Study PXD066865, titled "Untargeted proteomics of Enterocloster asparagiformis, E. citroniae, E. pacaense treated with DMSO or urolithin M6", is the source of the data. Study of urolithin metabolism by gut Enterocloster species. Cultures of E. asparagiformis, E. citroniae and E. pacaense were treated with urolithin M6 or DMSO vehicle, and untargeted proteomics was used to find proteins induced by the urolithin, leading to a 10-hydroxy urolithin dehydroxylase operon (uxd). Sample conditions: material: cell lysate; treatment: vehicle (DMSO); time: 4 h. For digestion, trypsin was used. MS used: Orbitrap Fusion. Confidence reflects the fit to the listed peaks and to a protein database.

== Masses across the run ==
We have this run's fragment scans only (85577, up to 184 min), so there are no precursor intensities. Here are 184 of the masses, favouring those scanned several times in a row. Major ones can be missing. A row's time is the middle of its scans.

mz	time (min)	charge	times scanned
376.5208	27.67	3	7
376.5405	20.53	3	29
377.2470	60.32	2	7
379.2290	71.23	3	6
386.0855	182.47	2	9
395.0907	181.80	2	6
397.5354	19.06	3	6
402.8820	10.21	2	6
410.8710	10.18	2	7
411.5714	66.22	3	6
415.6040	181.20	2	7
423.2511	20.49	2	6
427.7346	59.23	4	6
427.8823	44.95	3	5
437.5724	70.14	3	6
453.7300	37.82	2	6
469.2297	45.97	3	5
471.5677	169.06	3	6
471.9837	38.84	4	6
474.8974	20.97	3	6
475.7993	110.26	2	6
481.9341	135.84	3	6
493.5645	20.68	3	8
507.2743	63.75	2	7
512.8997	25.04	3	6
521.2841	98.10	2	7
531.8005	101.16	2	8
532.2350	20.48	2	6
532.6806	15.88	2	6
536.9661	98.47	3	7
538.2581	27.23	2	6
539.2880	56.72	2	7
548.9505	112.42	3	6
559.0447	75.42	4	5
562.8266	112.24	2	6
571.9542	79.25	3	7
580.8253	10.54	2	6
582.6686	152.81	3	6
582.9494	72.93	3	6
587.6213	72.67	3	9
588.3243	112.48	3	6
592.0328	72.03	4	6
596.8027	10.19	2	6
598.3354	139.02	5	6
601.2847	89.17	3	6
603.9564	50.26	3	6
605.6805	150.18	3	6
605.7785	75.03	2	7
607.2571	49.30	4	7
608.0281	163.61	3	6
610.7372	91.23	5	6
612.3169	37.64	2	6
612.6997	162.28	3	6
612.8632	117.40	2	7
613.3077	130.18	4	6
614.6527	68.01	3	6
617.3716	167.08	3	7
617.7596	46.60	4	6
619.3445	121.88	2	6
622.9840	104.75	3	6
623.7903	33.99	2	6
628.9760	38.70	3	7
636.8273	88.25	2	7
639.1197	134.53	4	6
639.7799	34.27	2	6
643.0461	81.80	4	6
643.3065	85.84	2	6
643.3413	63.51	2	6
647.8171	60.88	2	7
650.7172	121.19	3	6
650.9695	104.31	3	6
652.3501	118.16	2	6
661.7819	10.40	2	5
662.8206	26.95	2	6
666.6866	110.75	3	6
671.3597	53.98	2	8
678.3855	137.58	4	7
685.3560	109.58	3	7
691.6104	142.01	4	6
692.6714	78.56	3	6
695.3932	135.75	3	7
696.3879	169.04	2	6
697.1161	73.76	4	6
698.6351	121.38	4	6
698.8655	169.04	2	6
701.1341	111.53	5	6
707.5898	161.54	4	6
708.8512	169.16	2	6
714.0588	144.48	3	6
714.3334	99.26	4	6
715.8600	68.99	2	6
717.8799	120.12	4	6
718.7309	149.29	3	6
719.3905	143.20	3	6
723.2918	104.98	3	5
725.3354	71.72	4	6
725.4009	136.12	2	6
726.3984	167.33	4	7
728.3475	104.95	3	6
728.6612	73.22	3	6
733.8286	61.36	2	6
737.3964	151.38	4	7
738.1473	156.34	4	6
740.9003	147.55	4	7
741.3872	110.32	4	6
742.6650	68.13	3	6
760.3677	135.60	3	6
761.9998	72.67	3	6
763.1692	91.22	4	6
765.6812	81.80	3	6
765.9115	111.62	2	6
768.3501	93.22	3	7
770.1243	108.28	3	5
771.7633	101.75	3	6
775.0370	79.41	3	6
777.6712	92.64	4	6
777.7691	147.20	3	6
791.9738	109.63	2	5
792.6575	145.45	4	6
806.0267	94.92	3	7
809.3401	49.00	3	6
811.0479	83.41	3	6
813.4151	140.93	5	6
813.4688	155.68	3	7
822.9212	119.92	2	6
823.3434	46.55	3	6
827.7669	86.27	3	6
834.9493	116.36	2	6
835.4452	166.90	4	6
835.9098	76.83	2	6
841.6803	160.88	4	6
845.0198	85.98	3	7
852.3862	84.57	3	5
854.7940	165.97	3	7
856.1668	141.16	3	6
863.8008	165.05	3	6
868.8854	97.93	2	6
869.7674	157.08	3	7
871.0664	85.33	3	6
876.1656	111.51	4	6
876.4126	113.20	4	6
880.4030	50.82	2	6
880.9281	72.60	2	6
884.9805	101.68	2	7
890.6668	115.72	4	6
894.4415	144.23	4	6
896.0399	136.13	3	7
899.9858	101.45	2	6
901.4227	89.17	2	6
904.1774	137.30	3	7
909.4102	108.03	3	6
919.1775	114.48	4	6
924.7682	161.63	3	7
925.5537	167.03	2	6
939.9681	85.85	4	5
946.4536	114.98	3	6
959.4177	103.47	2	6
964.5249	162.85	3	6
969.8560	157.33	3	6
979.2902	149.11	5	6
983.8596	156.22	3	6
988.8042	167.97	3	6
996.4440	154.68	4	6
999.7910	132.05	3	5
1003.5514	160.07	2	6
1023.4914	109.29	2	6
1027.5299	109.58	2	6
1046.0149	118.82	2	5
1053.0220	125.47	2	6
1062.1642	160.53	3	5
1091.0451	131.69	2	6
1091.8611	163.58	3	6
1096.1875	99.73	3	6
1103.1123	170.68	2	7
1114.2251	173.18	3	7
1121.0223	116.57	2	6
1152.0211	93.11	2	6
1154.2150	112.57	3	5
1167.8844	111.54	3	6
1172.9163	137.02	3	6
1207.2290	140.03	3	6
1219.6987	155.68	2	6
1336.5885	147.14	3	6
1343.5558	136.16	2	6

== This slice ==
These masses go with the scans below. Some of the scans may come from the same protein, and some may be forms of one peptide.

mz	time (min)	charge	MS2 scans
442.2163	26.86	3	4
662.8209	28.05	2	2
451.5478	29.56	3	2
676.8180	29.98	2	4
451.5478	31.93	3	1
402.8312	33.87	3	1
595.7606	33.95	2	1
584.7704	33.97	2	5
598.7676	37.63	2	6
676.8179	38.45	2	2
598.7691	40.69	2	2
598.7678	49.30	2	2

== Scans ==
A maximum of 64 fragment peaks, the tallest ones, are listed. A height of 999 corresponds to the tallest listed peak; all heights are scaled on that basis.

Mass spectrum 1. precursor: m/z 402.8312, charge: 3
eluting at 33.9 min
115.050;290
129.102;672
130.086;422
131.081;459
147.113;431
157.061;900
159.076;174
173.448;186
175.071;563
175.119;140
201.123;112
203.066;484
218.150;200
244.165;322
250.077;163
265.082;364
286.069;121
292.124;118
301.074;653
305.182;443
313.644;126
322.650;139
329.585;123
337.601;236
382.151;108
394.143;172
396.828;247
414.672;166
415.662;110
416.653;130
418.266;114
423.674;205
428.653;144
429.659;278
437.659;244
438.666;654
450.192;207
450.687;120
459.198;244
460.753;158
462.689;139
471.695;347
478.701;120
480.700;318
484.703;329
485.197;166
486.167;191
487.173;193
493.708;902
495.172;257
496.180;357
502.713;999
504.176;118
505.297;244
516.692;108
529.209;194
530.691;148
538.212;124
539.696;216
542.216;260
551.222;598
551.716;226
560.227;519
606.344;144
Suggested sequence: SDSASDTSISAK with a calcium ion in place of two protons (+37.947 Da); the site is not settled (good)
Protein: Cell wall-binding repeat protein (CLOSTASPAR_06705, C0DBP8, [Clostridium] asparagiforme)
Assigned peaks:
| m/z | ion |
|---|---|
| 129.102 | y(1)-18 |
| 130.086 | y(1)-17 |
| 131.081 | SA-28 internal |
| 147.113 | y(1) |
| 159.076 | SA internal |
| 175.071 | a(2) |
| 201.123 | y(2)-17 |
| 203.066 | b(2) |
| 218.150 | y(2) |
| 305.182 | y(3) |
| 396.828 | precursor-18^3 |
| 414.672 | y(8)-18^2 |
| 418.266 | y(4) |
| 450.192 | y(9)-18^2 |
| 450.687 | y(9)-17^2 |
| 459.198 | y(9)^2 |
| 493.708 | y(10)-18^2 |
| 502.713 | y(10)^2 |
| 505.297 | y(5) |
| 551.222 | y(11)-18^2 |
| 551.716 | y(11)-17^2 |
| 560.227 | y(11)^2 |
| 606.344 | y(6) |

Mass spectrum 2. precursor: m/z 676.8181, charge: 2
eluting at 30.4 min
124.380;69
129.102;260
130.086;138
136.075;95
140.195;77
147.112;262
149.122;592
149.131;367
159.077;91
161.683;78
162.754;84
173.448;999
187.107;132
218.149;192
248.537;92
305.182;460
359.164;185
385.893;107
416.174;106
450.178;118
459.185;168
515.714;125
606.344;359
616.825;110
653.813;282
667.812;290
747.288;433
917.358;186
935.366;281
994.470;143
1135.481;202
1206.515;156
Suggested sequence: RSDSAS[Formyl]DTSISAK (tentative); RSDS[Formyl]ASDTSISAK (tentative)
Protein: Cell wall-binding repeat protein (CLOSTASPAR_06705, C0DBP8, [Clostridium] asparagiforme)
Assigned peaks for the leading candidate:
| m/z | ion |
|---|---|
| 129.102 | y(1)-18 |
| 130.086 | y(1)-17 |
| 147.112 | y(1) |
| 159.077 | SA internal |
| 218.149 | y(2) |
| 305.182 | y(3) |
| 359.164 | b(3) |
| 459.185 | b(9)-18^2 |
| 606.344 | y(6) |
| 667.812 | precursor-18^2 |
| 747.288 | b(7) |
| 917.358 | b(9)-18 |
| 935.366 | b(9) |
| 994.470 | y(10) |
| 1135.481 | b(11) |
| 1206.515 | b(12) |

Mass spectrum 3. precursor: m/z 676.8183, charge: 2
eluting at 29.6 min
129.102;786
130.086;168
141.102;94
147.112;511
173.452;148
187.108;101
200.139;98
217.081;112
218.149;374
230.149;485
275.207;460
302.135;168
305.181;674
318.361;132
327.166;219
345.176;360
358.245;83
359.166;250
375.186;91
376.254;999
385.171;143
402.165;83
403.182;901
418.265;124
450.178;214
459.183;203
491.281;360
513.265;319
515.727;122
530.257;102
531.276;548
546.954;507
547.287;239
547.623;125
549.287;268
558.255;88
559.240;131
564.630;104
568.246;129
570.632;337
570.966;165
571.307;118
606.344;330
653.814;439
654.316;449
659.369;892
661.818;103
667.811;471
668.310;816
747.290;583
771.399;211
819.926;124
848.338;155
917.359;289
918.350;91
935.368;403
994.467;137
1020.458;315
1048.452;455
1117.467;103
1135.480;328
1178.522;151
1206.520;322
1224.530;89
Suggested sequence: RSDS[Formyl]ASDTSISAK (tentative); RSDSAS[Formyl]DTSISAK (tentative)
Protein: Cell wall-binding repeat protein (CLOSTASPAR_06705, C0DBP8, [Clostridium] asparagiforme)
Assigned peaks for the leading candidate:
| m/z | ion |
|---|---|
| 129.102 | y(1)-18 |
| 130.086 | y(1)-17 |
| 147.112 | y(1) |
| 200.139 | y(2)-18 |
| 218.149 | y(2) |
| 305.181 | y(3) |
| 359.166 | b(3) |
| 418.265 | y(4) |
| 459.183 | b(9)-18^2 |
| 515.727 | b(10)-18^2 |
| 559.240 | b(11)-18^2 |
| 568.246 | b(11)^2 |
| 606.344 | y(6) |
| 667.811 | precursor-18^2 |
| 668.310 | precursor-17^2 |
| 747.290 | b(7) |
| 848.338 | b(8) |
| 917.359 | b(9)-18 |
| 935.368 | b(9) |
| 994.467 | y(10) |
| 1020.458 | a(10) |
| 1048.452 | b(10) |
| 1117.467 | b(11)-18 |
| 1135.480 | b(11) |
| 1178.522 | y(12)-18 |
| 1206.520 | b(12) |

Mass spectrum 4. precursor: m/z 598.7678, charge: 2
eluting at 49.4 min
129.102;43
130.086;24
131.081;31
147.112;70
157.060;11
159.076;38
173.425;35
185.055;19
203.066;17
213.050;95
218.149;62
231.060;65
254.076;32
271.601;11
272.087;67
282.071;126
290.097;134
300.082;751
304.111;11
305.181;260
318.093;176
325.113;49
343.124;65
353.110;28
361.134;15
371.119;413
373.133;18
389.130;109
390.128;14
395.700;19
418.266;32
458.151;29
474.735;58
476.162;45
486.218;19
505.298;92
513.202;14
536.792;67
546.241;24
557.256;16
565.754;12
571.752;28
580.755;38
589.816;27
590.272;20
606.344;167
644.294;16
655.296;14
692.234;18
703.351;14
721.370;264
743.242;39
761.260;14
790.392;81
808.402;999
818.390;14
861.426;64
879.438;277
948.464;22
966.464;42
Relative to scan 1, this peptide measures about 9.95 Da lighter. Shared peaks include scan 1's y(1), y(2), y(3), y(4), y(5) and y(6).
Suggested sequence: [Formyl]-SDSASDTSISAK (good)
Protein: Cell wall-binding repeat protein (CLOSTASPAR_06705, C0DBP8, [Clostridium] asparagiforme)
Assigned peaks:
| m/z | ion |
|---|---|
| 129.102 | y(1)-18 |
| 130.086 | y(1)-17 |
| 131.081 | SA-28 internal |
| 147.112 | y(1) |
| 159.076 | SA internal |
| 203.066 | a(2) |
| 213.050 | b(2)-18 |
| 218.149 | y(2) |
| 231.060 | b(2) |
| 290.097 | a(3) |
| 300.082 | b(3)-18 |
| 304.111 | SDT internal |
| 305.181 | y(3) |
| 318.093 | b(3) |
| 361.134 | a(4) |
| 371.119 | b(4)-18 |
| 389.130 | b(4) |
| 395.700 | y(8)-18^2 |
| 418.266 | y(4) |
| 458.151 | b(5)-18 |
| 474.735 | y(10)-18^2 |
| 476.162 | b(5) |
| 505.298 | y(5) |
| 606.344 | y(6) |
| 692.234 | b(7) |
| 721.370 | y(7) |
| 761.260 | b(8)-18 |
| 790.392 | y(8)-18 |
| 808.402 | y(8) |
| 861.426 | y(9)-18 |
| 879.438 | y(9) |
| 948.464 | y(10)-18 |
| 966.464 | y(10) |

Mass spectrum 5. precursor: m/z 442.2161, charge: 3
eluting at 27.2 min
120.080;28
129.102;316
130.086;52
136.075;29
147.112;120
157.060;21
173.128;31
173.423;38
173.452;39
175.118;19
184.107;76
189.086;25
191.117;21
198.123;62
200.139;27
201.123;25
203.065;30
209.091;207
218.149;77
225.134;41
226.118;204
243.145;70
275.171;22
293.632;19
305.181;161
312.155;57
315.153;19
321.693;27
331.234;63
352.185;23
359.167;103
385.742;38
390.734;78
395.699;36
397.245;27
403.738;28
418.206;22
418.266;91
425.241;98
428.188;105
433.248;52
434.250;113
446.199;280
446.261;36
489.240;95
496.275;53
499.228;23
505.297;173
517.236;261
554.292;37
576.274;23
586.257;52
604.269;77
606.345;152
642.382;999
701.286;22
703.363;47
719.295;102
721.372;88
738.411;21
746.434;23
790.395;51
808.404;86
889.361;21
Compared with scan 1, this peptide measures about 118.15 Da heavier. Recurring here: scan 1's y(1), y(2), y(3), y(4), y(5) and y(6).
Suggested sequence: RSDSASDTSISAK (firm)
Protein: Cell wall-binding repeat protein (CLOSTASPAR_06705, C0DBP8, [Clostridium] asparagiforme)
Assigned peaks:
| m/z | ion |
|---|---|
| 129.102 | y(1)-18 |
| 130.086 | y(1)-17 |
| 147.112 | y(1) |
| 189.086 | TS internal |
| 200.139 | y(2)-18 |
| 201.123 | y(2)-17 |
| 203.065 | SD internal |
| 218.149 | y(2) |
| 293.632 | b(6)-18^2 |
| 305.181 | y(3) |
| 352.185 | y(7)-18^2 |
| 359.167 | b(3) |
| 395.699 | y(8)-18^2 |
| 418.206 | a(4) |
| 418.266 | y(4) |
| 428.188 | b(4)-18 |
| 446.199 | b(4) |
| 489.240 | a(5) |
| 499.228 | b(5)-18 |
| 505.297 | y(5) |
| 517.236 | b(5) |
| 576.274 | a(6) |
| 586.257 | b(6)-18 |
| 604.269 | b(6) |
| 606.345 | y(6) |
| 701.286 | b(7)-18 |
| 703.363 | y(7)-18 |
| 719.295 | b(7) |
| 721.372 | y(7) |
| 790.395 | y(8)-18 |
| 808.404 | y(8) |
| 889.361 | b(9)-18 |
Probably co-isolated: NKPVDIAK, 2+, precursor 442.76. Ions: b(2) 243.145, y(3) 331.234, y(4) 446.261, b(5) 554.292, y(6) 642.382, b(7) 738.411

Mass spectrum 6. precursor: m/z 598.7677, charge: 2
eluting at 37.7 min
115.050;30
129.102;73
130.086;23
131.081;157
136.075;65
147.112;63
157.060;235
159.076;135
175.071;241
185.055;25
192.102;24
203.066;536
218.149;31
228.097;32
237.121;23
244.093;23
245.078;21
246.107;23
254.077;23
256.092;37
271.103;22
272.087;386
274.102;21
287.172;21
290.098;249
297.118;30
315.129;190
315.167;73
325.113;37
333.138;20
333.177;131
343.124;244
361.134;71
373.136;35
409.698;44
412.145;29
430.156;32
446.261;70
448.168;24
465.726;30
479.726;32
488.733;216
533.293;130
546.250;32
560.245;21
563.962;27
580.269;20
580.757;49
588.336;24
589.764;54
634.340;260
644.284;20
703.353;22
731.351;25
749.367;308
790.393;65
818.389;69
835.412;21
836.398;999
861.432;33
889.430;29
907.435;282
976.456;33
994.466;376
Relative to scan 1, this peptide measures about 9.95 Da lighter. Shared peaks include scan 1's b(2), y(1) and y(2).
Suggested sequence: SDSASDTSIS[Formyl]AK (good)
Protein: Cell wall-binding repeat protein (CLOSTASPAR_06705, C0DBP8, [Clostridium] asparagiforme)
Assigned peaks:
| m/z | ion |
|---|---|
| 129.102 | y(1)-18 |
| 130.086 | y(1)-17 |
| 131.081 | SA-28 internal |
| 147.112 | y(1) |
| 159.076 | SA internal |
| 175.071 | a(2) |
| 185.055 | b(2)-18 |
| 203.066 | b(2) |
| 218.149 | y(2) |
| 228.097 | SAS-18 internal |
| 246.107 | SAS internal |
| 256.092 | DSA-18 internal |
| 272.087 | b(3)-18 |
| 274.102 | DSA internal |
| 290.098 | b(3) |
| 315.167 | y(3)-18 |
| 333.138 | a(4) |
| 333.177 | y(3) |
| 343.124 | b(4)-18 |
| 361.134 | b(4) |
| 409.698 | y(8)-18^2 |
| 430.156 | b(5)-18 |
| 446.261 | y(4) |
| 448.168 | b(5) |
| 488.733 | y(10)-18^2 |
| 533.293 | y(5) |
| 546.250 | y(11)-18^2 |
| 589.764 | precursor-18^2 |
| 634.340 | y(6) |
| 731.351 | y(7)-18 |
| 749.367 | y(7) |
| 818.389 | y(8)-18 |
| 836.398 | y(8) |
| 889.430 | y(9)-18 |
| 907.435 | y(9) |
| 976.456 | y(10)-18 |
| 994.466 | y(10) |

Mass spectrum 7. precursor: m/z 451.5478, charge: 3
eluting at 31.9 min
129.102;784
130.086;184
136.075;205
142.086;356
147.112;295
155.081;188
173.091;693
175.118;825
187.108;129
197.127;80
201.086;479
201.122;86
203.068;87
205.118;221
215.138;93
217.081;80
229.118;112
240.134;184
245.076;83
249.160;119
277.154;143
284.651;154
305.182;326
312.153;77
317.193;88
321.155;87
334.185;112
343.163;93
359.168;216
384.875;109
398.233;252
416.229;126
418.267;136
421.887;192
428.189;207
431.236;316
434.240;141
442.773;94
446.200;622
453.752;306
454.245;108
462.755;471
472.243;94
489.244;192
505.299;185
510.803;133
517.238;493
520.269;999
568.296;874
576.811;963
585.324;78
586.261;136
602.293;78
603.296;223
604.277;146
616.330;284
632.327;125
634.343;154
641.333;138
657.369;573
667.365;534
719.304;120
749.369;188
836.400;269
Relative to scan 5, this peptide measures about 28.00 Da heavier. Shared peaks include that scan's b(3), b(4), b(5), b(7), y(1), y(3), y(4) and y(5). Moved by the same mass: scan 5's y(6) to 634.343, y(7) to 749.369, y(8) to 836.400.
Suggested sequence: RSDSASDT[Formyl]SISAK (fair); RSDSASDTS[Formyl]ISAK (speculative)
Protein: Cell wall-binding repeat protein (CLOSTASPAR_06705, C0DBP8, [Clostridium] asparagiforme)
Assigned peaks for the leading candidate:
| m/z | ion |
|---|---|
| 129.102 | y(1)-18 |
| 130.086 | y(1)-17 |
| 147.112 | y(1) |
| 201.122 | y(2)-17 |
| 305.182 | y(3) |
| 359.168 | b(3) |
| 418.267 | y(4) |
| 428.189 | b(4)-18 |
| 446.200 | b(4) |
| 489.244 | a(5) |
| 505.299 | y(5) |
| 517.238 | b(5) |
| 586.261 | b(6)-18 |
| 616.330 | y(6)-18 |
| 634.343 | y(6) |
| 719.304 | b(7) |
| 749.369 | y(7) |
| 836.400 | y(8) |

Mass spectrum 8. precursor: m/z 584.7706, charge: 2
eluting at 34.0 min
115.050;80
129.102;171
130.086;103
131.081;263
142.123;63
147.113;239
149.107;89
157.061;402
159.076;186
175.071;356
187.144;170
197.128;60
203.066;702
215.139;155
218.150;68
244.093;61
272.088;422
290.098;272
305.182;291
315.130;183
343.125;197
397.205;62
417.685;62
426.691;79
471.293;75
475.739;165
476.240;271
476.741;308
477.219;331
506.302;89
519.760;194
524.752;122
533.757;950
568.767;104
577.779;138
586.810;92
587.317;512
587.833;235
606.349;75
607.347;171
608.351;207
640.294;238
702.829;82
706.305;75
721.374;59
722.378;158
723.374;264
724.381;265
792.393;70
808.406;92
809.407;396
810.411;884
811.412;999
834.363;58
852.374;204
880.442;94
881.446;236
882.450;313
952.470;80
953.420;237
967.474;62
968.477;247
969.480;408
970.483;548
Compared with scan 6, the neutral mass is about 27.99 Da lighter. The peaks in common include that scan's b(2), b(3), y(1) and y(2). Moved by the same mass: scan 6's y(3) to 305.182, y(6) to 606.349, y(7) to 721.374, y(8) to 808.406.
Suggested sequence: SDSASDTSISAK (firm)
Protein: Cell wall-binding repeat protein (CLOSTASPAR_06705, C0DBP8, [Clostridium] asparagiforme)
Assigned peaks:
| m/z | ion |
|---|---|
| 129.102 | y(1)-18 |
| 130.086 | y(1)-17 |
| 147.113 | y(1) |
| 175.071 | a(2) |
| 203.066 | b(2) |
| 218.150 | y(2) |
| 272.088 | b(3)-18 |
| 290.098 | b(3) |
| 305.182 | y(3) |
| 343.125 | b(4)-18 |
| 606.349 | y(6) |
| 721.374 | y(7) |
| 808.406 | y(8) |

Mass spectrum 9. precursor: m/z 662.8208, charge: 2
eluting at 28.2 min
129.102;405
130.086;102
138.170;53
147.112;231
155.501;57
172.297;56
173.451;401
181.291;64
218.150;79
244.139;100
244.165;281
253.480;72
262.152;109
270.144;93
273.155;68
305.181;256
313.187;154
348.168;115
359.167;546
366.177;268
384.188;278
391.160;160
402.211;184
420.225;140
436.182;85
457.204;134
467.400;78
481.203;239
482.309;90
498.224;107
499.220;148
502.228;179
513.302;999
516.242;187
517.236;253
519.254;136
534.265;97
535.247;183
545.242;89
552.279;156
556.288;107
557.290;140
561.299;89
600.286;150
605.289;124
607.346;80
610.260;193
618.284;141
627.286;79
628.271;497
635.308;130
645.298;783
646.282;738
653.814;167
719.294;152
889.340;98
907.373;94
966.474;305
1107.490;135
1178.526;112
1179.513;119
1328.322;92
The same neutral mass as scan 5, in a different charge state. Recurring here: that scan's b(3), b(5), b(7), y(1), y(2) and y(3).
Suggested sequence: RSDSASDTSISAK (firm)
Protein: Cell wall-binding repeat protein (CLOSTASPAR_06705, C0DBP8, [Clostridium] asparagiforme)
Assigned peaks:
| m/z | ion |
|---|---|
| 129.102 | y(1)-18 |
| 130.086 | y(1)-17 |
| 147.112 | y(1) |
| 218.150 | y(2) |
| 244.139 | b(2) |
| 305.181 | y(3) |
| 359.167 | b(3) |
| 499.220 | b(5)-18 |
| 517.236 | b(5) |
| 545.242 | b(11)-18^2 |
| 653.814 | precursor-18^2 |
| 719.294 | b(7) |
| 907.373 | b(9) |
| 966.474 | y(10) |
| 1107.490 | b(11) |
| 1178.526 | b(12) |

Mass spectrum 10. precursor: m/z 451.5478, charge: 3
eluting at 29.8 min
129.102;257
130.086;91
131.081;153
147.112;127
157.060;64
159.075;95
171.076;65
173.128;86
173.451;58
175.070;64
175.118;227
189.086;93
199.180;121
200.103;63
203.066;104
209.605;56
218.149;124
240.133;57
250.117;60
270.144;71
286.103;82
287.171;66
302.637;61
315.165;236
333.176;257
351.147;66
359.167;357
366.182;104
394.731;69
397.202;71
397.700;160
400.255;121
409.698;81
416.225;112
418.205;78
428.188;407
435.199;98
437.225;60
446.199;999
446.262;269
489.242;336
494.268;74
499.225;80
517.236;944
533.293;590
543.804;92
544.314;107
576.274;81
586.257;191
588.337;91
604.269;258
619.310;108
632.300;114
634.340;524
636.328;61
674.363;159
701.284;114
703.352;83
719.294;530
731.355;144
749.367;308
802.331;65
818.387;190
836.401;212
Relative to scan 9, this peptide measures about 27.99 Da heavier. The peaks in common include scan 9's b(3), b(5), b(7), y(1) and y(2). Moved by the same mass: that scan's y(3) to 333.176.
Suggested sequence: RSDSASDTSIS[Formyl]AK (good)
Protein: Cell wall-binding repeat protein (CLOSTASPAR_06705, C0DBP8, [Clostridium] asparagiforme)
Assigned peaks:
| m/z | ion |
|---|---|
| 129.102 | y(1)-18 |
| 130.086 | y(1)-17 |
| 131.081 | SA-28 internal |
| 147.112 | y(1) |
| 159.075 | SA internal |
| 171.076 | TS-18 internal |
| 175.070 | SD-28 internal |
| 189.086 | TS internal |
| 203.066 | SD internal |
| 218.149 | y(2) |
| 250.117 | b(5)-18^2 |
| 302.637 | b(6)^2 |
| 315.165 | y(3)-18 |
| 333.176 | y(3) |
| 351.147 | b(7)-18^2 |
| 359.167 | b(3) |
| 366.182 | y(7)-18^2 |
| 409.698 | y(8)-18^2 |
| 418.205 | a(4) |
| 428.188 | b(4)-18 |
| 446.199 | b(4) |
| 446.262 | y(4) |
| 489.242 | a(5) |
| 499.225 | b(5)-18 |
| 517.236 | b(5) |
| 533.293 | y(5) |
| 576.274 | a(6) |
| 586.257 | b(6)-18 |
| 604.269 | b(6) |
| 634.340 | y(6) |
| 701.284 | b(7)-18 |
| 719.294 | b(7) |
| 731.355 | y(7)-18 |
| 749.367 | y(7) |
| 802.331 | b(8)-18 |
| 818.387 | y(8)-18 |
| 836.401 | y(8) |

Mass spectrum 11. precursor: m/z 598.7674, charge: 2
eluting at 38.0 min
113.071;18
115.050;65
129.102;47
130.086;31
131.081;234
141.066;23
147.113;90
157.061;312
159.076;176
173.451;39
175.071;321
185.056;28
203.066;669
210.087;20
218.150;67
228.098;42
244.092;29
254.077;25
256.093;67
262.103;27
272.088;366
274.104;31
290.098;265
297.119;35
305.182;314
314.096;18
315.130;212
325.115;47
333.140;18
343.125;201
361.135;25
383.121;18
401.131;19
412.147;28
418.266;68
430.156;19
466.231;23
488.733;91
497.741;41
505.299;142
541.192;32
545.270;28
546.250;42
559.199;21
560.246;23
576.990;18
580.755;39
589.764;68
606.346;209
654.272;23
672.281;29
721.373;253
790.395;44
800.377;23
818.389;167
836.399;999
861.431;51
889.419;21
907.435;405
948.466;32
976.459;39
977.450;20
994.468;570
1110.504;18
Same precursor as scan 6 and at about the same time. A modification may sit on another residue here, which would move the fragments between the two sites. The peaks in common include scan 6's b(2), b(3), b(4), y(1), y(2), y(8), y(9) and y(10).
Suggested sequence: SDSAS[Formyl]DTSISAK (good)
Protein: Cell wall-binding repeat protein (CLOSTASPAR_06705, C0DBP8, [Clostridium] asparagiforme)
Assigned peaks:
| m/z | ion |
|---|---|
| 129.102 | y(1)-18 |
| 130.086 | y(1)-17 |
| 131.081 | SA-28 internal |
| 141.066 | SA-18 internal |
| 147.113 | y(1) |
| 159.076 | SA internal |
| 175.071 | a(2) |
| 185.056 | b(2)-18 |
| 203.066 | b(2) |
| 218.150 | y(2) |
| 256.093 | DSA-18 internal |
| 262.103 | a(3) |
| 272.088 | b(3)-18 |
| 274.104 | DSA internal |
| 290.098 | b(3) |
| 305.182 | y(3) |
| 333.140 | a(4) |
| 343.125 | b(4)-18 |
| 361.135 | b(4) |
| 418.266 | y(4) |
| 488.733 | y(10)-18^2 |
| 497.741 | y(10)^2 |
| 505.299 | y(5) |
| 546.250 | y(11)-18^2 |
| 589.764 | precursor-18^2 |
| 606.346 | y(6) |
| 721.373 | y(7) |
| 818.389 | y(8)-18 |
| 836.399 | y(8) |
| 889.419 | y(9)-18 |
| 907.435 | y(9) |
| 976.459 | y(10)-18 |
| 977.450 | y(10)-17 |
| 994.468 | y(10) |

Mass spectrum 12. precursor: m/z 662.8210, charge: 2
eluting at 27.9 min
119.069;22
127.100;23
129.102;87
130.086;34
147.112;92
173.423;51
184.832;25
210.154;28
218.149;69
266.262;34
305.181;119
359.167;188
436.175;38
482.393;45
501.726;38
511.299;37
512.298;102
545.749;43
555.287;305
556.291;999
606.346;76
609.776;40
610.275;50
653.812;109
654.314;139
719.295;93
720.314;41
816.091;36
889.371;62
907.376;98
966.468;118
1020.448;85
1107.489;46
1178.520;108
The same precursor as scan 9 and at about the same time. Shared peaks include scan 9's b(7), b(9), b(11), b(12), y(1), y(2), y(3) and y(10).
Suggested sequence: RSDSASDTSISAK (firm)
Protein: Cell wall-binding repeat protein (CLOSTASPAR_06705, C0DBP8, [Clostridium] asparagiforme)
Assigned peaks:
| m/z | ion |
|---|---|
| 129.102 | y(1)-18 |
| 130.086 | y(1)-17 |
| 147.112 | y(1) |
| 218.149 | y(2) |
| 305.181 | y(3) |
| 359.167 | b(3) |
| 501.726 | b(10)-18^2 |
| 606.346 | y(6) |
| 653.812 | precursor-18^2 |
| 654.314 | precursor-17^2 |
| 719.295 | b(7) |
| 889.371 | b(9)-18 |
| 907.376 | b(9) |
| 966.468 | y(10) |
| 1020.448 | b(10) |
| 1107.489 | b(11) |
| 1178.520 | b(12) |

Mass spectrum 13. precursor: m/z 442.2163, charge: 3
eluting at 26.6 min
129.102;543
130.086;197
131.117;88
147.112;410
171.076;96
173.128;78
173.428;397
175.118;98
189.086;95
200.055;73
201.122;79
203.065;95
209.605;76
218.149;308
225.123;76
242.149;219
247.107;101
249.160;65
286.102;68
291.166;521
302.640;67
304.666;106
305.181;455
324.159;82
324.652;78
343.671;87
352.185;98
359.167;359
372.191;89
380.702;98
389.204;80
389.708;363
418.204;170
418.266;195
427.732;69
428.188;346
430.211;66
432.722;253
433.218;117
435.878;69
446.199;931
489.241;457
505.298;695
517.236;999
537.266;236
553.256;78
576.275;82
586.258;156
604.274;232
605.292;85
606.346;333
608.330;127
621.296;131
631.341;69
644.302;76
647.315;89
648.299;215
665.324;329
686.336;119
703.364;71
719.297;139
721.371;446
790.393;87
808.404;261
Same neutral mass as scan 9, in a different charge state, but 2 min earlier. Recurring here: scan 9's b(3), b(5), b(7), y(1), y(2) and y(3).
Suggested sequence: RSDSASDTSISAK (firm)
Protein: Cell wall-binding repeat protein (CLOSTASPAR_06705, C0DBP8, [Clostridium] asparagiforme)
Assigned peaks:
| m/z | ion |
|---|---|
| 129.102 | y(1)-18 |
| 130.086 | y(1)-17 |
| 147.112 | y(1) |
| 171.076 | TS-18 internal |
| 189.086 | TS internal |
| 201.122 | y(2)-17 |
| 203.065 | SD internal |
| 218.149 | y(2) |
| 302.640 | b(6)^2 |
| 305.181 | y(3) |
| 352.185 | y(7)-18^2 |
| 359.167 | b(3) |
| 389.204 | TSIS internal |
| 418.204 | a(4) |
| 418.266 | y(4) |
| 428.188 | b(4)-18 |
| 446.199 | b(4) |
| 489.241 | a(5) |
| 505.298 | y(5) |
| 517.236 | b(5) |
| 576.275 | a(6) |
| 586.258 | b(6)-18 |
| 604.274 | b(6) |
| 606.346 | y(6) |
| 703.364 | y(7)-18 |
| 719.297 | b(7) |
| 721.371 | y(7) |
| 790.393 | y(8)-18 |
| 808.404 | y(8) |

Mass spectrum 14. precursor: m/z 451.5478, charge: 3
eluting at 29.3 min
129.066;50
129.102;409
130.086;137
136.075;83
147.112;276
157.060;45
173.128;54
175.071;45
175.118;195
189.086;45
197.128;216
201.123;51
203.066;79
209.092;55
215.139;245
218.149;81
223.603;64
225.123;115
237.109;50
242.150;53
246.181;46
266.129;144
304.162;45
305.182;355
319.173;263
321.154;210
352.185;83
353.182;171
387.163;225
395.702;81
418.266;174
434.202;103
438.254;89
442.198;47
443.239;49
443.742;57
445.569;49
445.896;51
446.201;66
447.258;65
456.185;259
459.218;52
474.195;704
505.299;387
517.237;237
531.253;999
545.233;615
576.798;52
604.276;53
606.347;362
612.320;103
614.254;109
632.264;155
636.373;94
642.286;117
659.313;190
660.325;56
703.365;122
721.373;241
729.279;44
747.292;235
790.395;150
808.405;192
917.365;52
Compared with scan 12, the neutral mass is about 27.99 Da heavier. The peaks in common include that scan's y(1), y(2), y(3) and y(6). Shifted by that mass: scan 12's b(3) to 387.163, b(7) to 747.292.
Suggested sequence: [Formyl]-RSDSASDTSISAK (fair); RS[Formyl]DSASDTSISAK (speculative)
Protein: Cell wall-binding repeat protein (CLOSTASPAR_06705, C0DBP8, [Clostridium] asparagiforme)
Assigned peaks for the leading candidate:
| m/z | ion |
|---|---|
| 129.102 | y(1)-18 |
| 130.086 | y(1)-17 |
| 147.112 | y(1) |
| 175.071 | SD-28 internal |
| 189.086 | TS internal |
| 201.123 | y(2)-17 |
| 203.066 | SD internal |
| 218.149 | y(2) |
| 305.182 | y(3) |
| 352.185 | y(7)-18^2 |
| 387.163 | b(3) |
| 395.702 | y(8)-18^2 |
| 418.266 | y(4) |
| 446.201 | a(4) |
| 456.185 | b(4)-18 |
| 474.195 | b(4) |
| 505.299 | y(5) |
| 517.237 | a(5) |
| 545.233 | b(5) |
| 606.347 | y(6) |
| 614.254 | b(6)-18 |
| 632.264 | b(6) |
| 703.365 | y(7)-18 |
| 721.373 | y(7) |
| 729.279 | b(7)-18 |
| 747.292 | b(7) |
| 790.395 | y(8)-18 |
| 808.405 | y(8) |
| 917.365 | b(9)-18 |

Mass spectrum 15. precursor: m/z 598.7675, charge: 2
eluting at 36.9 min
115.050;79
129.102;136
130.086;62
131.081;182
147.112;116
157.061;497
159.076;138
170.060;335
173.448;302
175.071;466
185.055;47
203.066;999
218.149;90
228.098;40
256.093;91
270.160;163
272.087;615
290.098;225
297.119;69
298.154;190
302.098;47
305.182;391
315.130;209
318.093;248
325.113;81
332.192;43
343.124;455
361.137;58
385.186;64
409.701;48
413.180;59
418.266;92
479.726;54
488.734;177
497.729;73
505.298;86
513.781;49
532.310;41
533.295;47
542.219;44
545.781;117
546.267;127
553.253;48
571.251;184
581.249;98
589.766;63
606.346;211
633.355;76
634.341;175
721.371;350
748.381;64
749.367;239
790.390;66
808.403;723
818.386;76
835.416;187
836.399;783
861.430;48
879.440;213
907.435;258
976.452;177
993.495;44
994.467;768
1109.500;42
Suggested sequence: SDSASDTS[Formyl]ISAK (speculative); SDSAS[Formyl]DTSISAK (speculative); SDSASDT[Formyl]SISAK (speculative)
Protein: Cell wall-binding repeat protein (CLOSTASPAR_06705, C0DBP8, [Clostridium] asparagiforme)
Assigned peaks for the leading candidate:
| m/z | ion |
|---|---|
| 129.102 | y(1)-18 |
| 130.086 | y(1)-17 |
| 131.081 | SA-28 internal |
| 147.112 | y(1) |
| 159.076 | SA internal |
| 175.071 | a(2) |
| 185.055 | b(2)-18 |
| 203.066 | b(2) |
| 218.149 | y(2) |
| 272.087 | b(3)-18 |
| 290.098 | b(3) |
| 305.182 | y(3) |
| 343.124 | b(4)-18 |
| 361.137 | b(4) |
| 409.701 | y(8)-18^2 |
| 418.266 | y(4) |
| 488.734 | y(10)-18^2 |
| 533.295 | y(5) |
| 589.766 | precursor-18^2 |
| 634.341 | y(6) |
| 749.367 | y(7) |
| 818.386 | y(8)-18 |
| 836.399 | y(8) |
| 907.435 | y(9) |
| 976.452 | y(10)-18 |
| 994.467 | y(10) |
| 1109.500 | y(11) |

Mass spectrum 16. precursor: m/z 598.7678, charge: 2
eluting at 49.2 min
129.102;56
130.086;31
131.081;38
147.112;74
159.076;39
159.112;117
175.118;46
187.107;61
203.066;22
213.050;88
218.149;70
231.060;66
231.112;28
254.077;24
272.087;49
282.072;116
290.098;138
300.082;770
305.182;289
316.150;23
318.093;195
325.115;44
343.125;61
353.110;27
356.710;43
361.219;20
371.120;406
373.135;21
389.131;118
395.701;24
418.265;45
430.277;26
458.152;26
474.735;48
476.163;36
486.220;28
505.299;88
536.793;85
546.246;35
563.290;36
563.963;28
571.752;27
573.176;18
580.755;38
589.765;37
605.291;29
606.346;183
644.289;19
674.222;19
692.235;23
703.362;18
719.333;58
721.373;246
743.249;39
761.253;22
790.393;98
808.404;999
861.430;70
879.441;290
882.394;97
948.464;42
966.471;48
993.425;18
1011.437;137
Same precursor as scan 4 and at about the same time. Recurring here: that scan's y(3), y(4), y(5), y(6), y(7), y(8), y(9) and y(10).
Suggested sequence: [Formyl]-SDSASDTSISAK (good); S[Formyl]DSASDTSISAK (speculative)
Protein: Cell wall-binding repeat protein (CLOSTASPAR_06705, C0DBP8, [Clostridium] asparagiforme)
Assigned peaks for the leading candidate:
| m/z | ion |
|---|---|
| 129.102 | y(1)-18 |
| 130.086 | y(1)-17 |
| 131.081 | SA-28 internal |
| 147.112 | y(1) |
| 159.076 | SA internal |
| 203.066 | a(2) |
| 213.050 | b(2)-18 |
| 218.149 | y(2) |
| 231.060 | b(2) |
| 290.098 | a(3) |
| 300.082 | b(3)-18 |
| 305.182 | y(3) |
| 318.093 | b(3) |
| 371.120 | b(4)-18 |
| 389.131 | b(4) |
| 395.701 | y(8)-18^2 |
| 418.265 | y(4) |
| 458.152 | b(5)-18 |
| 474.735 | y(10)-18^2 |
| 476.163 | b(5) |
| 505.299 | y(5) |
| 573.176 | b(6)-18 |
| 589.765 | precursor-18^2 |
| 606.346 | y(6) |
| 674.222 | b(7)-18 |
| 692.235 | b(7) |
| 703.362 | y(7)-18 |
| 721.373 | y(7) |
| 761.253 | b(8)-18 |
| 790.393 | y(8)-18 |
| 808.404 | y(8) |
| 861.430 | y(9)-18 |
| 879.441 | y(9) |
| 948.464 | y(10)-18 |
| 966.471 | y(10) |

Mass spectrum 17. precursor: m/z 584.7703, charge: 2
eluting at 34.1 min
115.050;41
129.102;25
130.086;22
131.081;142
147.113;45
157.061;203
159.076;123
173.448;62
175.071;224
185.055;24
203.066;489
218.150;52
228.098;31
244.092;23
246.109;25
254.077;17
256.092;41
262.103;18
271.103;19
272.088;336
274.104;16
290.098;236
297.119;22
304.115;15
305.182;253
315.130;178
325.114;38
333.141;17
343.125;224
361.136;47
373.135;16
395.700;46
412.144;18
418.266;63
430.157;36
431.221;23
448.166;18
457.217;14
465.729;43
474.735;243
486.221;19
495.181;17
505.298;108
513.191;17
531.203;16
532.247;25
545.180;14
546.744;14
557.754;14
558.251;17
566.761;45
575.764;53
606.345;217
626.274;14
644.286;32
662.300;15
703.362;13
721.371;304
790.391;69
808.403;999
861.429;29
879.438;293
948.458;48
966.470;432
The same precursor as scan 8 and at about the same time. Shared peaks include scan 8's b(2), b(3), y(1), y(2), y(3), y(6), y(7) and y(8).
Suggested sequence: SDSASDTSISAK (firm)
Protein: Cell wall-binding repeat protein (CLOSTASPAR_06705, C0DBP8, [Clostridium] asparagiforme)
Assigned peaks:
| m/z | ion |
|---|---|
| 129.102 | y(1)-18 |
| 130.086 | y(1)-17 |
| 131.081 | SA-28 internal |
| 147.113 | y(1) |
| 159.076 | SA internal |
| 175.071 | a(2) |
| 185.055 | b(2)-18 |
| 203.066 | b(2) |
| 218.150 | y(2) |
| 228.098 | SAS-18 internal |
| 246.109 | SAS internal |
| 256.092 | DSA-18 internal |
| 262.103 | a(3) |
| 272.088 | b(3)-18 |
| 274.104 | DSA internal |
| 290.098 | b(3) |
| 304.115 | SDT internal |
| 305.182 | y(3) |
| 333.141 | a(4) |
| 343.125 | b(4)-18 |
| 361.136 | b(4) |
| 395.700 | y(8)-18^2 |
| 418.266 | y(4) |
| 430.157 | b(5)-18 |
| 431.221 | y(9)-18^2 |
| 448.166 | b(5) |
| 474.735 | y(10)-18^2 |
| 505.298 | y(5) |
| 532.247 | y(11)-18^2 |
| 545.180 | b(6)-18 |
| 575.764 | precursor-18^2 |
| 606.345 | y(6) |
| 703.362 | y(7)-18 |
| 721.371 | y(7) |
| 790.391 | y(8)-18 |
| 808.403 | y(8) |
| 861.429 | y(9)-18 |
| 879.438 | y(9) |
| 948.458 | y(10)-18 |
| 966.470 | y(10) |

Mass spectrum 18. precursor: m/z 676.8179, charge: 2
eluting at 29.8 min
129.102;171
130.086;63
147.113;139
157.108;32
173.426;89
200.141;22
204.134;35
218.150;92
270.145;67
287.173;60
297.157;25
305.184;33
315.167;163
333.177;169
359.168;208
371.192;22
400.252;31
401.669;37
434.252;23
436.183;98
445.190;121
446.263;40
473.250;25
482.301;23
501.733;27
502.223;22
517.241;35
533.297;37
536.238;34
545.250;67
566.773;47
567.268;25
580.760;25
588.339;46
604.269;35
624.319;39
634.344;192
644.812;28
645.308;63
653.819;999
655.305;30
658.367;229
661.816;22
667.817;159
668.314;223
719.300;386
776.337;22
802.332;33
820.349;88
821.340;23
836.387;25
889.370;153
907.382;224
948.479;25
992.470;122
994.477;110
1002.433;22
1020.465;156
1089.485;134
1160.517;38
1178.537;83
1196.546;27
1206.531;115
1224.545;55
The same neutral mass as scan 10, in a different charge state and at about the same time. Recurring here: that scan's b(6), b(7), y(1), y(2), y(3), y(4), y(5) and y(6).
Suggested sequence: RSDSASDTSIS[Formyl]AK (good)
Protein: Cell wall-binding repeat protein (CLOSTASPAR_06705, C0DBP8, [Clostridium] asparagiforme)
Assigned peaks:
| m/z | ion |
|---|---|
| 129.102 | y(1)-18 |
| 130.086 | y(1)-17 |
| 147.113 | y(1) |
| 200.141 | y(2)-18 |
| 218.150 | y(2) |
| 315.167 | y(3)-18 |
| 333.177 | y(3) |
| 359.168 | b(3) |
| 401.669 | b(8)-18^2 |
| 445.190 | b(9)-18^2 |
| 446.263 | y(4) |
| 501.733 | b(10)-18^2 |
| 502.223 | b(10)-17^2 |
| 517.241 | b(5) |
| 533.297 | y(5) |
| 604.269 | b(6) |
| 634.344 | y(6) |
| 667.817 | precursor-18^2 |
| 668.314 | precursor-17^2 |
| 719.300 | b(7) |
| 802.332 | b(8)-18 |
| 820.349 | b(8) |
| 889.370 | b(9)-18 |
| 907.382 | b(9) |
| 992.470 | a(10) |
| 994.477 | y(10) |
| 1020.465 | b(10) |
| 1178.537 | y(12)-18 |
| 1196.546 | y(12) |
| 1206.531 | b(12) |

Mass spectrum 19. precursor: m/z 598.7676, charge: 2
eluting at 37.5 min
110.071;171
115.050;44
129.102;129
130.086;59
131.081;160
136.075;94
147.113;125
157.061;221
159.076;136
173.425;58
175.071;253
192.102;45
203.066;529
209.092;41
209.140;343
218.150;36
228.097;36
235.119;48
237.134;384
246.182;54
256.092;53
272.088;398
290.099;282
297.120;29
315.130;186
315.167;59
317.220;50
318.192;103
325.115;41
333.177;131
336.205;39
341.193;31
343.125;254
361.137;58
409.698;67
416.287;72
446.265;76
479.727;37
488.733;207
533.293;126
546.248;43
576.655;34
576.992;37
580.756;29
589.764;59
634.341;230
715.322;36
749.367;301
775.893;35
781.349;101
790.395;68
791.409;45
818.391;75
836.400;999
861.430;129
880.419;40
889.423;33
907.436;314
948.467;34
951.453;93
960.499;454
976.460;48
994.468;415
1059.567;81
Same precursor as scan 6 and at about the same time. Recurring here: that scan's y(3), y(4), y(5), y(6), y(7), y(8), y(9) and y(10).
Suggested sequence: SDSASDTSIS[Formyl]AK (good)
Protein: Cell wall-binding repeat protein (CLOSTASPAR_06705, C0DBP8, [Clostridium] asparagiforme)
Assigned peaks:
| m/z | ion |
|---|---|
| 129.102 | y(1)-18 |
| 130.086 | y(1)-17 |
| 131.081 | SA-28 internal |
| 147.113 | y(1) |
| 159.076 | SA internal |
| 175.071 | a(2) |
| 203.066 | b(2) |
| 218.150 | y(2) |
| 272.088 | b(3)-18 |
| 290.099 | b(3) |
| 315.167 | y(3)-18 |
| 333.177 | y(3) |
| 343.125 | b(4)-18 |
| 361.137 | b(4) |
| 409.698 | y(8)-18^2 |
| 446.265 | y(4) |
| 488.733 | y(10)-18^2 |
| 533.293 | y(5) |
| 546.248 | y(11)-18^2 |
| 589.764 | precursor-18^2 |
| 634.341 | y(6) |
| 749.367 | y(7) |
| 818.391 | y(8)-18 |
| 836.400 | y(8) |
| 889.423 | y(9)-18 |
| 907.436 | y(9) |
| 976.460 | y(10)-18 |
| 994.468 | y(10) |

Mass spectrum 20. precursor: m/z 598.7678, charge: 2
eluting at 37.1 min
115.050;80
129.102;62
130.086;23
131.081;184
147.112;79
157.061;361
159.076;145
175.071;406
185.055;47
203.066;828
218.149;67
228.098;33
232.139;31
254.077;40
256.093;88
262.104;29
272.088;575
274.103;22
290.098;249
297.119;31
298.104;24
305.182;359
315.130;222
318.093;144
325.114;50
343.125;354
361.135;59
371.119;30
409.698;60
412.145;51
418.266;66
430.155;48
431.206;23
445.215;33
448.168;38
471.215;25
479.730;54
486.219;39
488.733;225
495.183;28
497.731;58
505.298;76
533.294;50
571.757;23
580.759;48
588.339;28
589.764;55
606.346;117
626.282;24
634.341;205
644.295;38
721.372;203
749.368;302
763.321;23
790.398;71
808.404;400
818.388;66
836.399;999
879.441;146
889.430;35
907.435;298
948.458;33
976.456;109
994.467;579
The same precursor as scan 4, but 12 min earlier. A modification may sit on another residue here, which would move the fragments between the two sites. The peaks in common include scan 4's y(1), y(2), y(3) and y(4).
Suggested sequence: SDSASDTS[Formyl]ISAK (tentative); SDSASDT[Formyl]SISAK (speculative)
Protein: Cell wall-binding repeat protein (CLOSTASPAR_06705, C0DBP8, [Clostridium] asparagiforme)
Assigned peaks for the leading candidate:
| m/z | ion |
|---|---|
| 129.102 | y(1)-18 |
| 130.086 | y(1)-17 |
| 131.081 | SA-28 internal |
| 147.112 | y(1) |
| 159.076 | SA internal |
| 175.071 | a(2) |
| 185.055 | b(2)-18 |
| 203.066 | b(2) |
| 218.149 | y(2) |
| 256.093 | DSA-18 internal |
| 262.104 | a(3) |
| 272.088 | b(3)-18 |
| 274.103 | DSA internal |
| 290.098 | b(3) |
| 305.182 | y(3) |
| 343.125 | b(4)-18 |
| 361.135 | b(4) |
| 409.698 | y(8)-18^2 |
| 418.266 | y(4) |
| 430.155 | b(5)-18 |
| 445.215 | y(9)-18^2 |
| 448.168 | b(5) |
| 488.733 | y(10)-18^2 |
| 533.294 | y(5) |
| 589.764 | precursor-18^2 |
| 634.341 | y(6) |
| 749.368 | y(7) |
| 818.388 | y(8)-18 |
| 836.399 | y(8) |
| 889.430 | y(9)-18 |
| 907.435 | y(9) |
| 976.456 | y(10)-18 |
| 994.467 | y(10) |

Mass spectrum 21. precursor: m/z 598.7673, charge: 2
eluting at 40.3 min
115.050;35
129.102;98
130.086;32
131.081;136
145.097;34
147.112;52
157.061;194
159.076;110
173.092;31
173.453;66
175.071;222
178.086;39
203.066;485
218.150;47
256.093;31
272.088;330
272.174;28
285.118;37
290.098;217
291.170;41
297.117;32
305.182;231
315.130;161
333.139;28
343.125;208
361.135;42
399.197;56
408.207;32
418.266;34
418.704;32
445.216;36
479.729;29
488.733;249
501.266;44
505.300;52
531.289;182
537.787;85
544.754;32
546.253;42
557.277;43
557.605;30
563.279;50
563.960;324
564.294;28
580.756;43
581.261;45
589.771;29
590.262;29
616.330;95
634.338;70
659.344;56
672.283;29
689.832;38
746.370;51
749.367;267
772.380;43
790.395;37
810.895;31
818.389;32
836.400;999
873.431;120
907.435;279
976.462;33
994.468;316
Same precursor as scan 11, but 2 min later. A modification may sit on another residue here, which would move the fragments between the two sites. Recurring here: scan 11's y(1), y(2), y(3), y(4), y(5), y(8), y(9) and y(10).
Suggested sequence: SDSASDT[Formyl]SISAK (fair); SDSASDTS[Formyl]ISAK (speculative)
Protein: Cell wall-binding repeat protein (CLOSTASPAR_06705, C0DBP8, [Clostridium] asparagiforme)
Assigned peaks for the leading candidate:
| m/z | ion |
|---|---|
| 129.102 | y(1)-18 |
| 130.086 | y(1)-17 |
| 131.081 | SA-28 internal |
| 147.112 | y(1) |
| 159.076 | SA internal |
| 175.071 | a(2) |
| 203.066 | b(2) |
| 218.150 | y(2) |
| 272.088 | b(3)-18 |
| 290.098 | b(3) |
| 305.182 | y(3) |
| 333.139 | a(4) |
| 343.125 | b(4)-18 |
| 361.135 | b(4) |
| 418.266 | y(4) |
| 418.704 | y(8)^2 |
| 445.216 | y(9)-18^2 |
| 488.733 | y(10)-18^2 |
| 505.300 | y(5) |
| 616.330 | y(6)-18 |
| 634.338 | y(6) |
| 749.367 | y(7) |
| 818.389 | y(8)-18 |
| 836.400 | y(8) |
| 907.435 | y(9) |
| 976.462 | y(10)-18 |
| 994.468 | y(10) |

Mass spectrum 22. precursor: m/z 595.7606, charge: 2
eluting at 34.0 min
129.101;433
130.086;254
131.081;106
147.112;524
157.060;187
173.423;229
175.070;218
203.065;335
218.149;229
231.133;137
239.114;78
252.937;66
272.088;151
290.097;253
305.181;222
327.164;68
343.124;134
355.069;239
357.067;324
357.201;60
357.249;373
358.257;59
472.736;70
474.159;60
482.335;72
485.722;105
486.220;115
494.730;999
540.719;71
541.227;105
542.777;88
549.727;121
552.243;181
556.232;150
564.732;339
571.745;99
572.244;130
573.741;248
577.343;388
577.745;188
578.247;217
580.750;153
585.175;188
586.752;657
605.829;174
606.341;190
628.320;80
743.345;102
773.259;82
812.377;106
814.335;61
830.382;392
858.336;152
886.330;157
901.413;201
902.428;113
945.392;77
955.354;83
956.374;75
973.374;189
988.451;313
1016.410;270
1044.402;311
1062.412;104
Compared with scan 8, the neutral mass is about 21.98 Da heavier. Shared peaks include that scan's b(2), b(3), y(1), y(2), y(3) and y(6). Moved by the same mass: scan 8's y(7) to 743.345, y(8) to 830.382.
Suggested sequence: SDSASDTSISAK + a sodium ion in place of a proton (+21.982 Da) (site open) (good)
Protein: Cell wall-binding repeat protein (CLOSTASPAR_06705, C0DBP8, [Clostridium] asparagiforme)
Assigned peaks:
| m/z | ion |
|---|---|
| 129.101 | y(1)-18 |
| 130.086 | y(1)-17 |
| 147.112 | y(1) |
| 175.070 | a(2) |
| 203.065 | b(2) |
| 218.149 | y(2) |
| 272.088 | b(3)-18 |
| 290.097 | b(3) |
| 305.181 | y(3) |
| 343.124 | b(4)-18 |
| 485.722 | y(10)-18^2 |
| 486.220 | y(10)-17^2 |
| 494.730 | y(10)^2 |
| 552.243 | y(11)^2 |
| 585.175 | b(6) |
| 586.752 | precursor-18^2 |
| 606.341 | y(6) |
| 743.345 | y(7) |
| 773.259 | b(8) |
| 812.377 | y(8)-18 |
| 830.382 | y(8) |
| 858.336 | a(9) |
| 886.330 | b(9) |
| 901.413 | y(9) |
| 955.354 | b(10)-18 |
| 973.374 | b(10) |
| 988.451 | y(10) |
| 1016.410 | a(11) |
| 1044.402 | b(11) |

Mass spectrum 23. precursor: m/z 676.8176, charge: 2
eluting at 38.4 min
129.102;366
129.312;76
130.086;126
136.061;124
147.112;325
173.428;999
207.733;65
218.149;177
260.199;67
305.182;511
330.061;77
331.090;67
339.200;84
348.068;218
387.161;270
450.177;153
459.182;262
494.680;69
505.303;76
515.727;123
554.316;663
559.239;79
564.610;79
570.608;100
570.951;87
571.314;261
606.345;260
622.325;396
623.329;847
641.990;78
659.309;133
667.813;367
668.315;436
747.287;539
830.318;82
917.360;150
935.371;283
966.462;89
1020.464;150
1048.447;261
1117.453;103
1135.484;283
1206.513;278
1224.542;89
The same precursor as scan 18, but 9 min later. A modification may sit on another residue here, which would move the fragments between the two sites. Recurring here: that scan's b(12), y(1) and y(2).
Suggested sequence: RS[Formyl]DSASDTSISAK (tentative); [Formyl]-RSDSASDTSISAK (speculative)
Protein: Cell wall-binding repeat protein (CLOSTASPAR_06705, C0DBP8, [Clostridium] asparagiforme), if the peptide is right
Assigned peaks for the leading candidate:
| m/z | ion |
|---|---|
| 129.102 | y(1)-18 |
| 130.086 | y(1)-17 |
| 147.112 | y(1) |
| 218.149 | y(2) |
| 305.182 | y(3) |
| 387.161 | b(3) |
| 459.182 | b(9)-18^2 |
| 505.303 | y(5) |
| 515.727 | b(10)-18^2 |
| 559.239 | b(11)-18^2 |
| 606.345 | y(6) |
| 667.813 | precursor-18^2 |
| 668.315 | precursor-18^2 M+1 |
| 747.287 | b(7) |
| 830.318 | b(8)-18 |
| 917.360 | b(9)-18 |
| 935.371 | b(9) |
| 966.462 | y(10) |
| 1048.447 | b(10) |
| 1135.484 | b(11) |
| 1206.513 | b(12) |

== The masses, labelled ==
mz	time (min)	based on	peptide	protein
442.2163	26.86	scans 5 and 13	RSDSASDTSISAK	Cell wall-binding repeat protein (C0DBP8)
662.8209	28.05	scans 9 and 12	RSDSASDTSISAK	Cell wall-binding repeat protein (C0DBP8)
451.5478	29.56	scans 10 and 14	RSDSASDTSIS[Formyl]AK	Cell wall-binding repeat protein (C0DBP8)
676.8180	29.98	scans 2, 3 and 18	RSDSASDTSIS[Formyl]AK	Cell wall-binding repeat protein (C0DBP8)
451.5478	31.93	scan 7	RSDSASDT[Formyl]SISAK (site uncertain)	Cell wall-binding repeat protein (C0DBP8)
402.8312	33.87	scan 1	SDSASDTSISAK plus a calcium ion in place of two protons (+37.947 Da), site not determined	Cell wall-binding repeat protein (C0DBP8)
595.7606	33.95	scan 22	SDSASDTSISAK plus a sodium ion in place of a proton (+21.982 Da), site not determined	Cell wall-binding repeat protein (C0DBP8)
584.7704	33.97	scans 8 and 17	SDSASDTSISAK	Cell wall-binding repeat protein (C0DBP8)
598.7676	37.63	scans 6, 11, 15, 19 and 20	SDSAS[Formyl]DTSISAK	Cell wall-binding repeat protein (C0DBP8)
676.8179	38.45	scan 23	RS[Formyl]DSASDTSISAK (uncertain)	Cell wall-binding repeat protein (C0DBP8), if the peptide is right
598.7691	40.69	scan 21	SDSASDT[Formyl]SISAK (site uncertain)	Cell wall-binding repeat protein (C0DBP8)
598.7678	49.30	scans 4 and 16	[Formyl]-SDSASDTSISAK	Cell wall-binding repeat protein (C0DBP8)

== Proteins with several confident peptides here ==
- Scans 1, 2, 3, 4, 5, 6, 7, 8, 9, 10, 11, 12, 13, 14, 15, 16, 17, 18, 19, 20, 21 and 22: 2 peptides of Cell wall-binding repeat protein (CLOSTASPAR_06705, C0DBP8, [Clostridium] asparagiforme). These scans cover residues 77-89 of its 501 residues. Scan 23 may belong here too.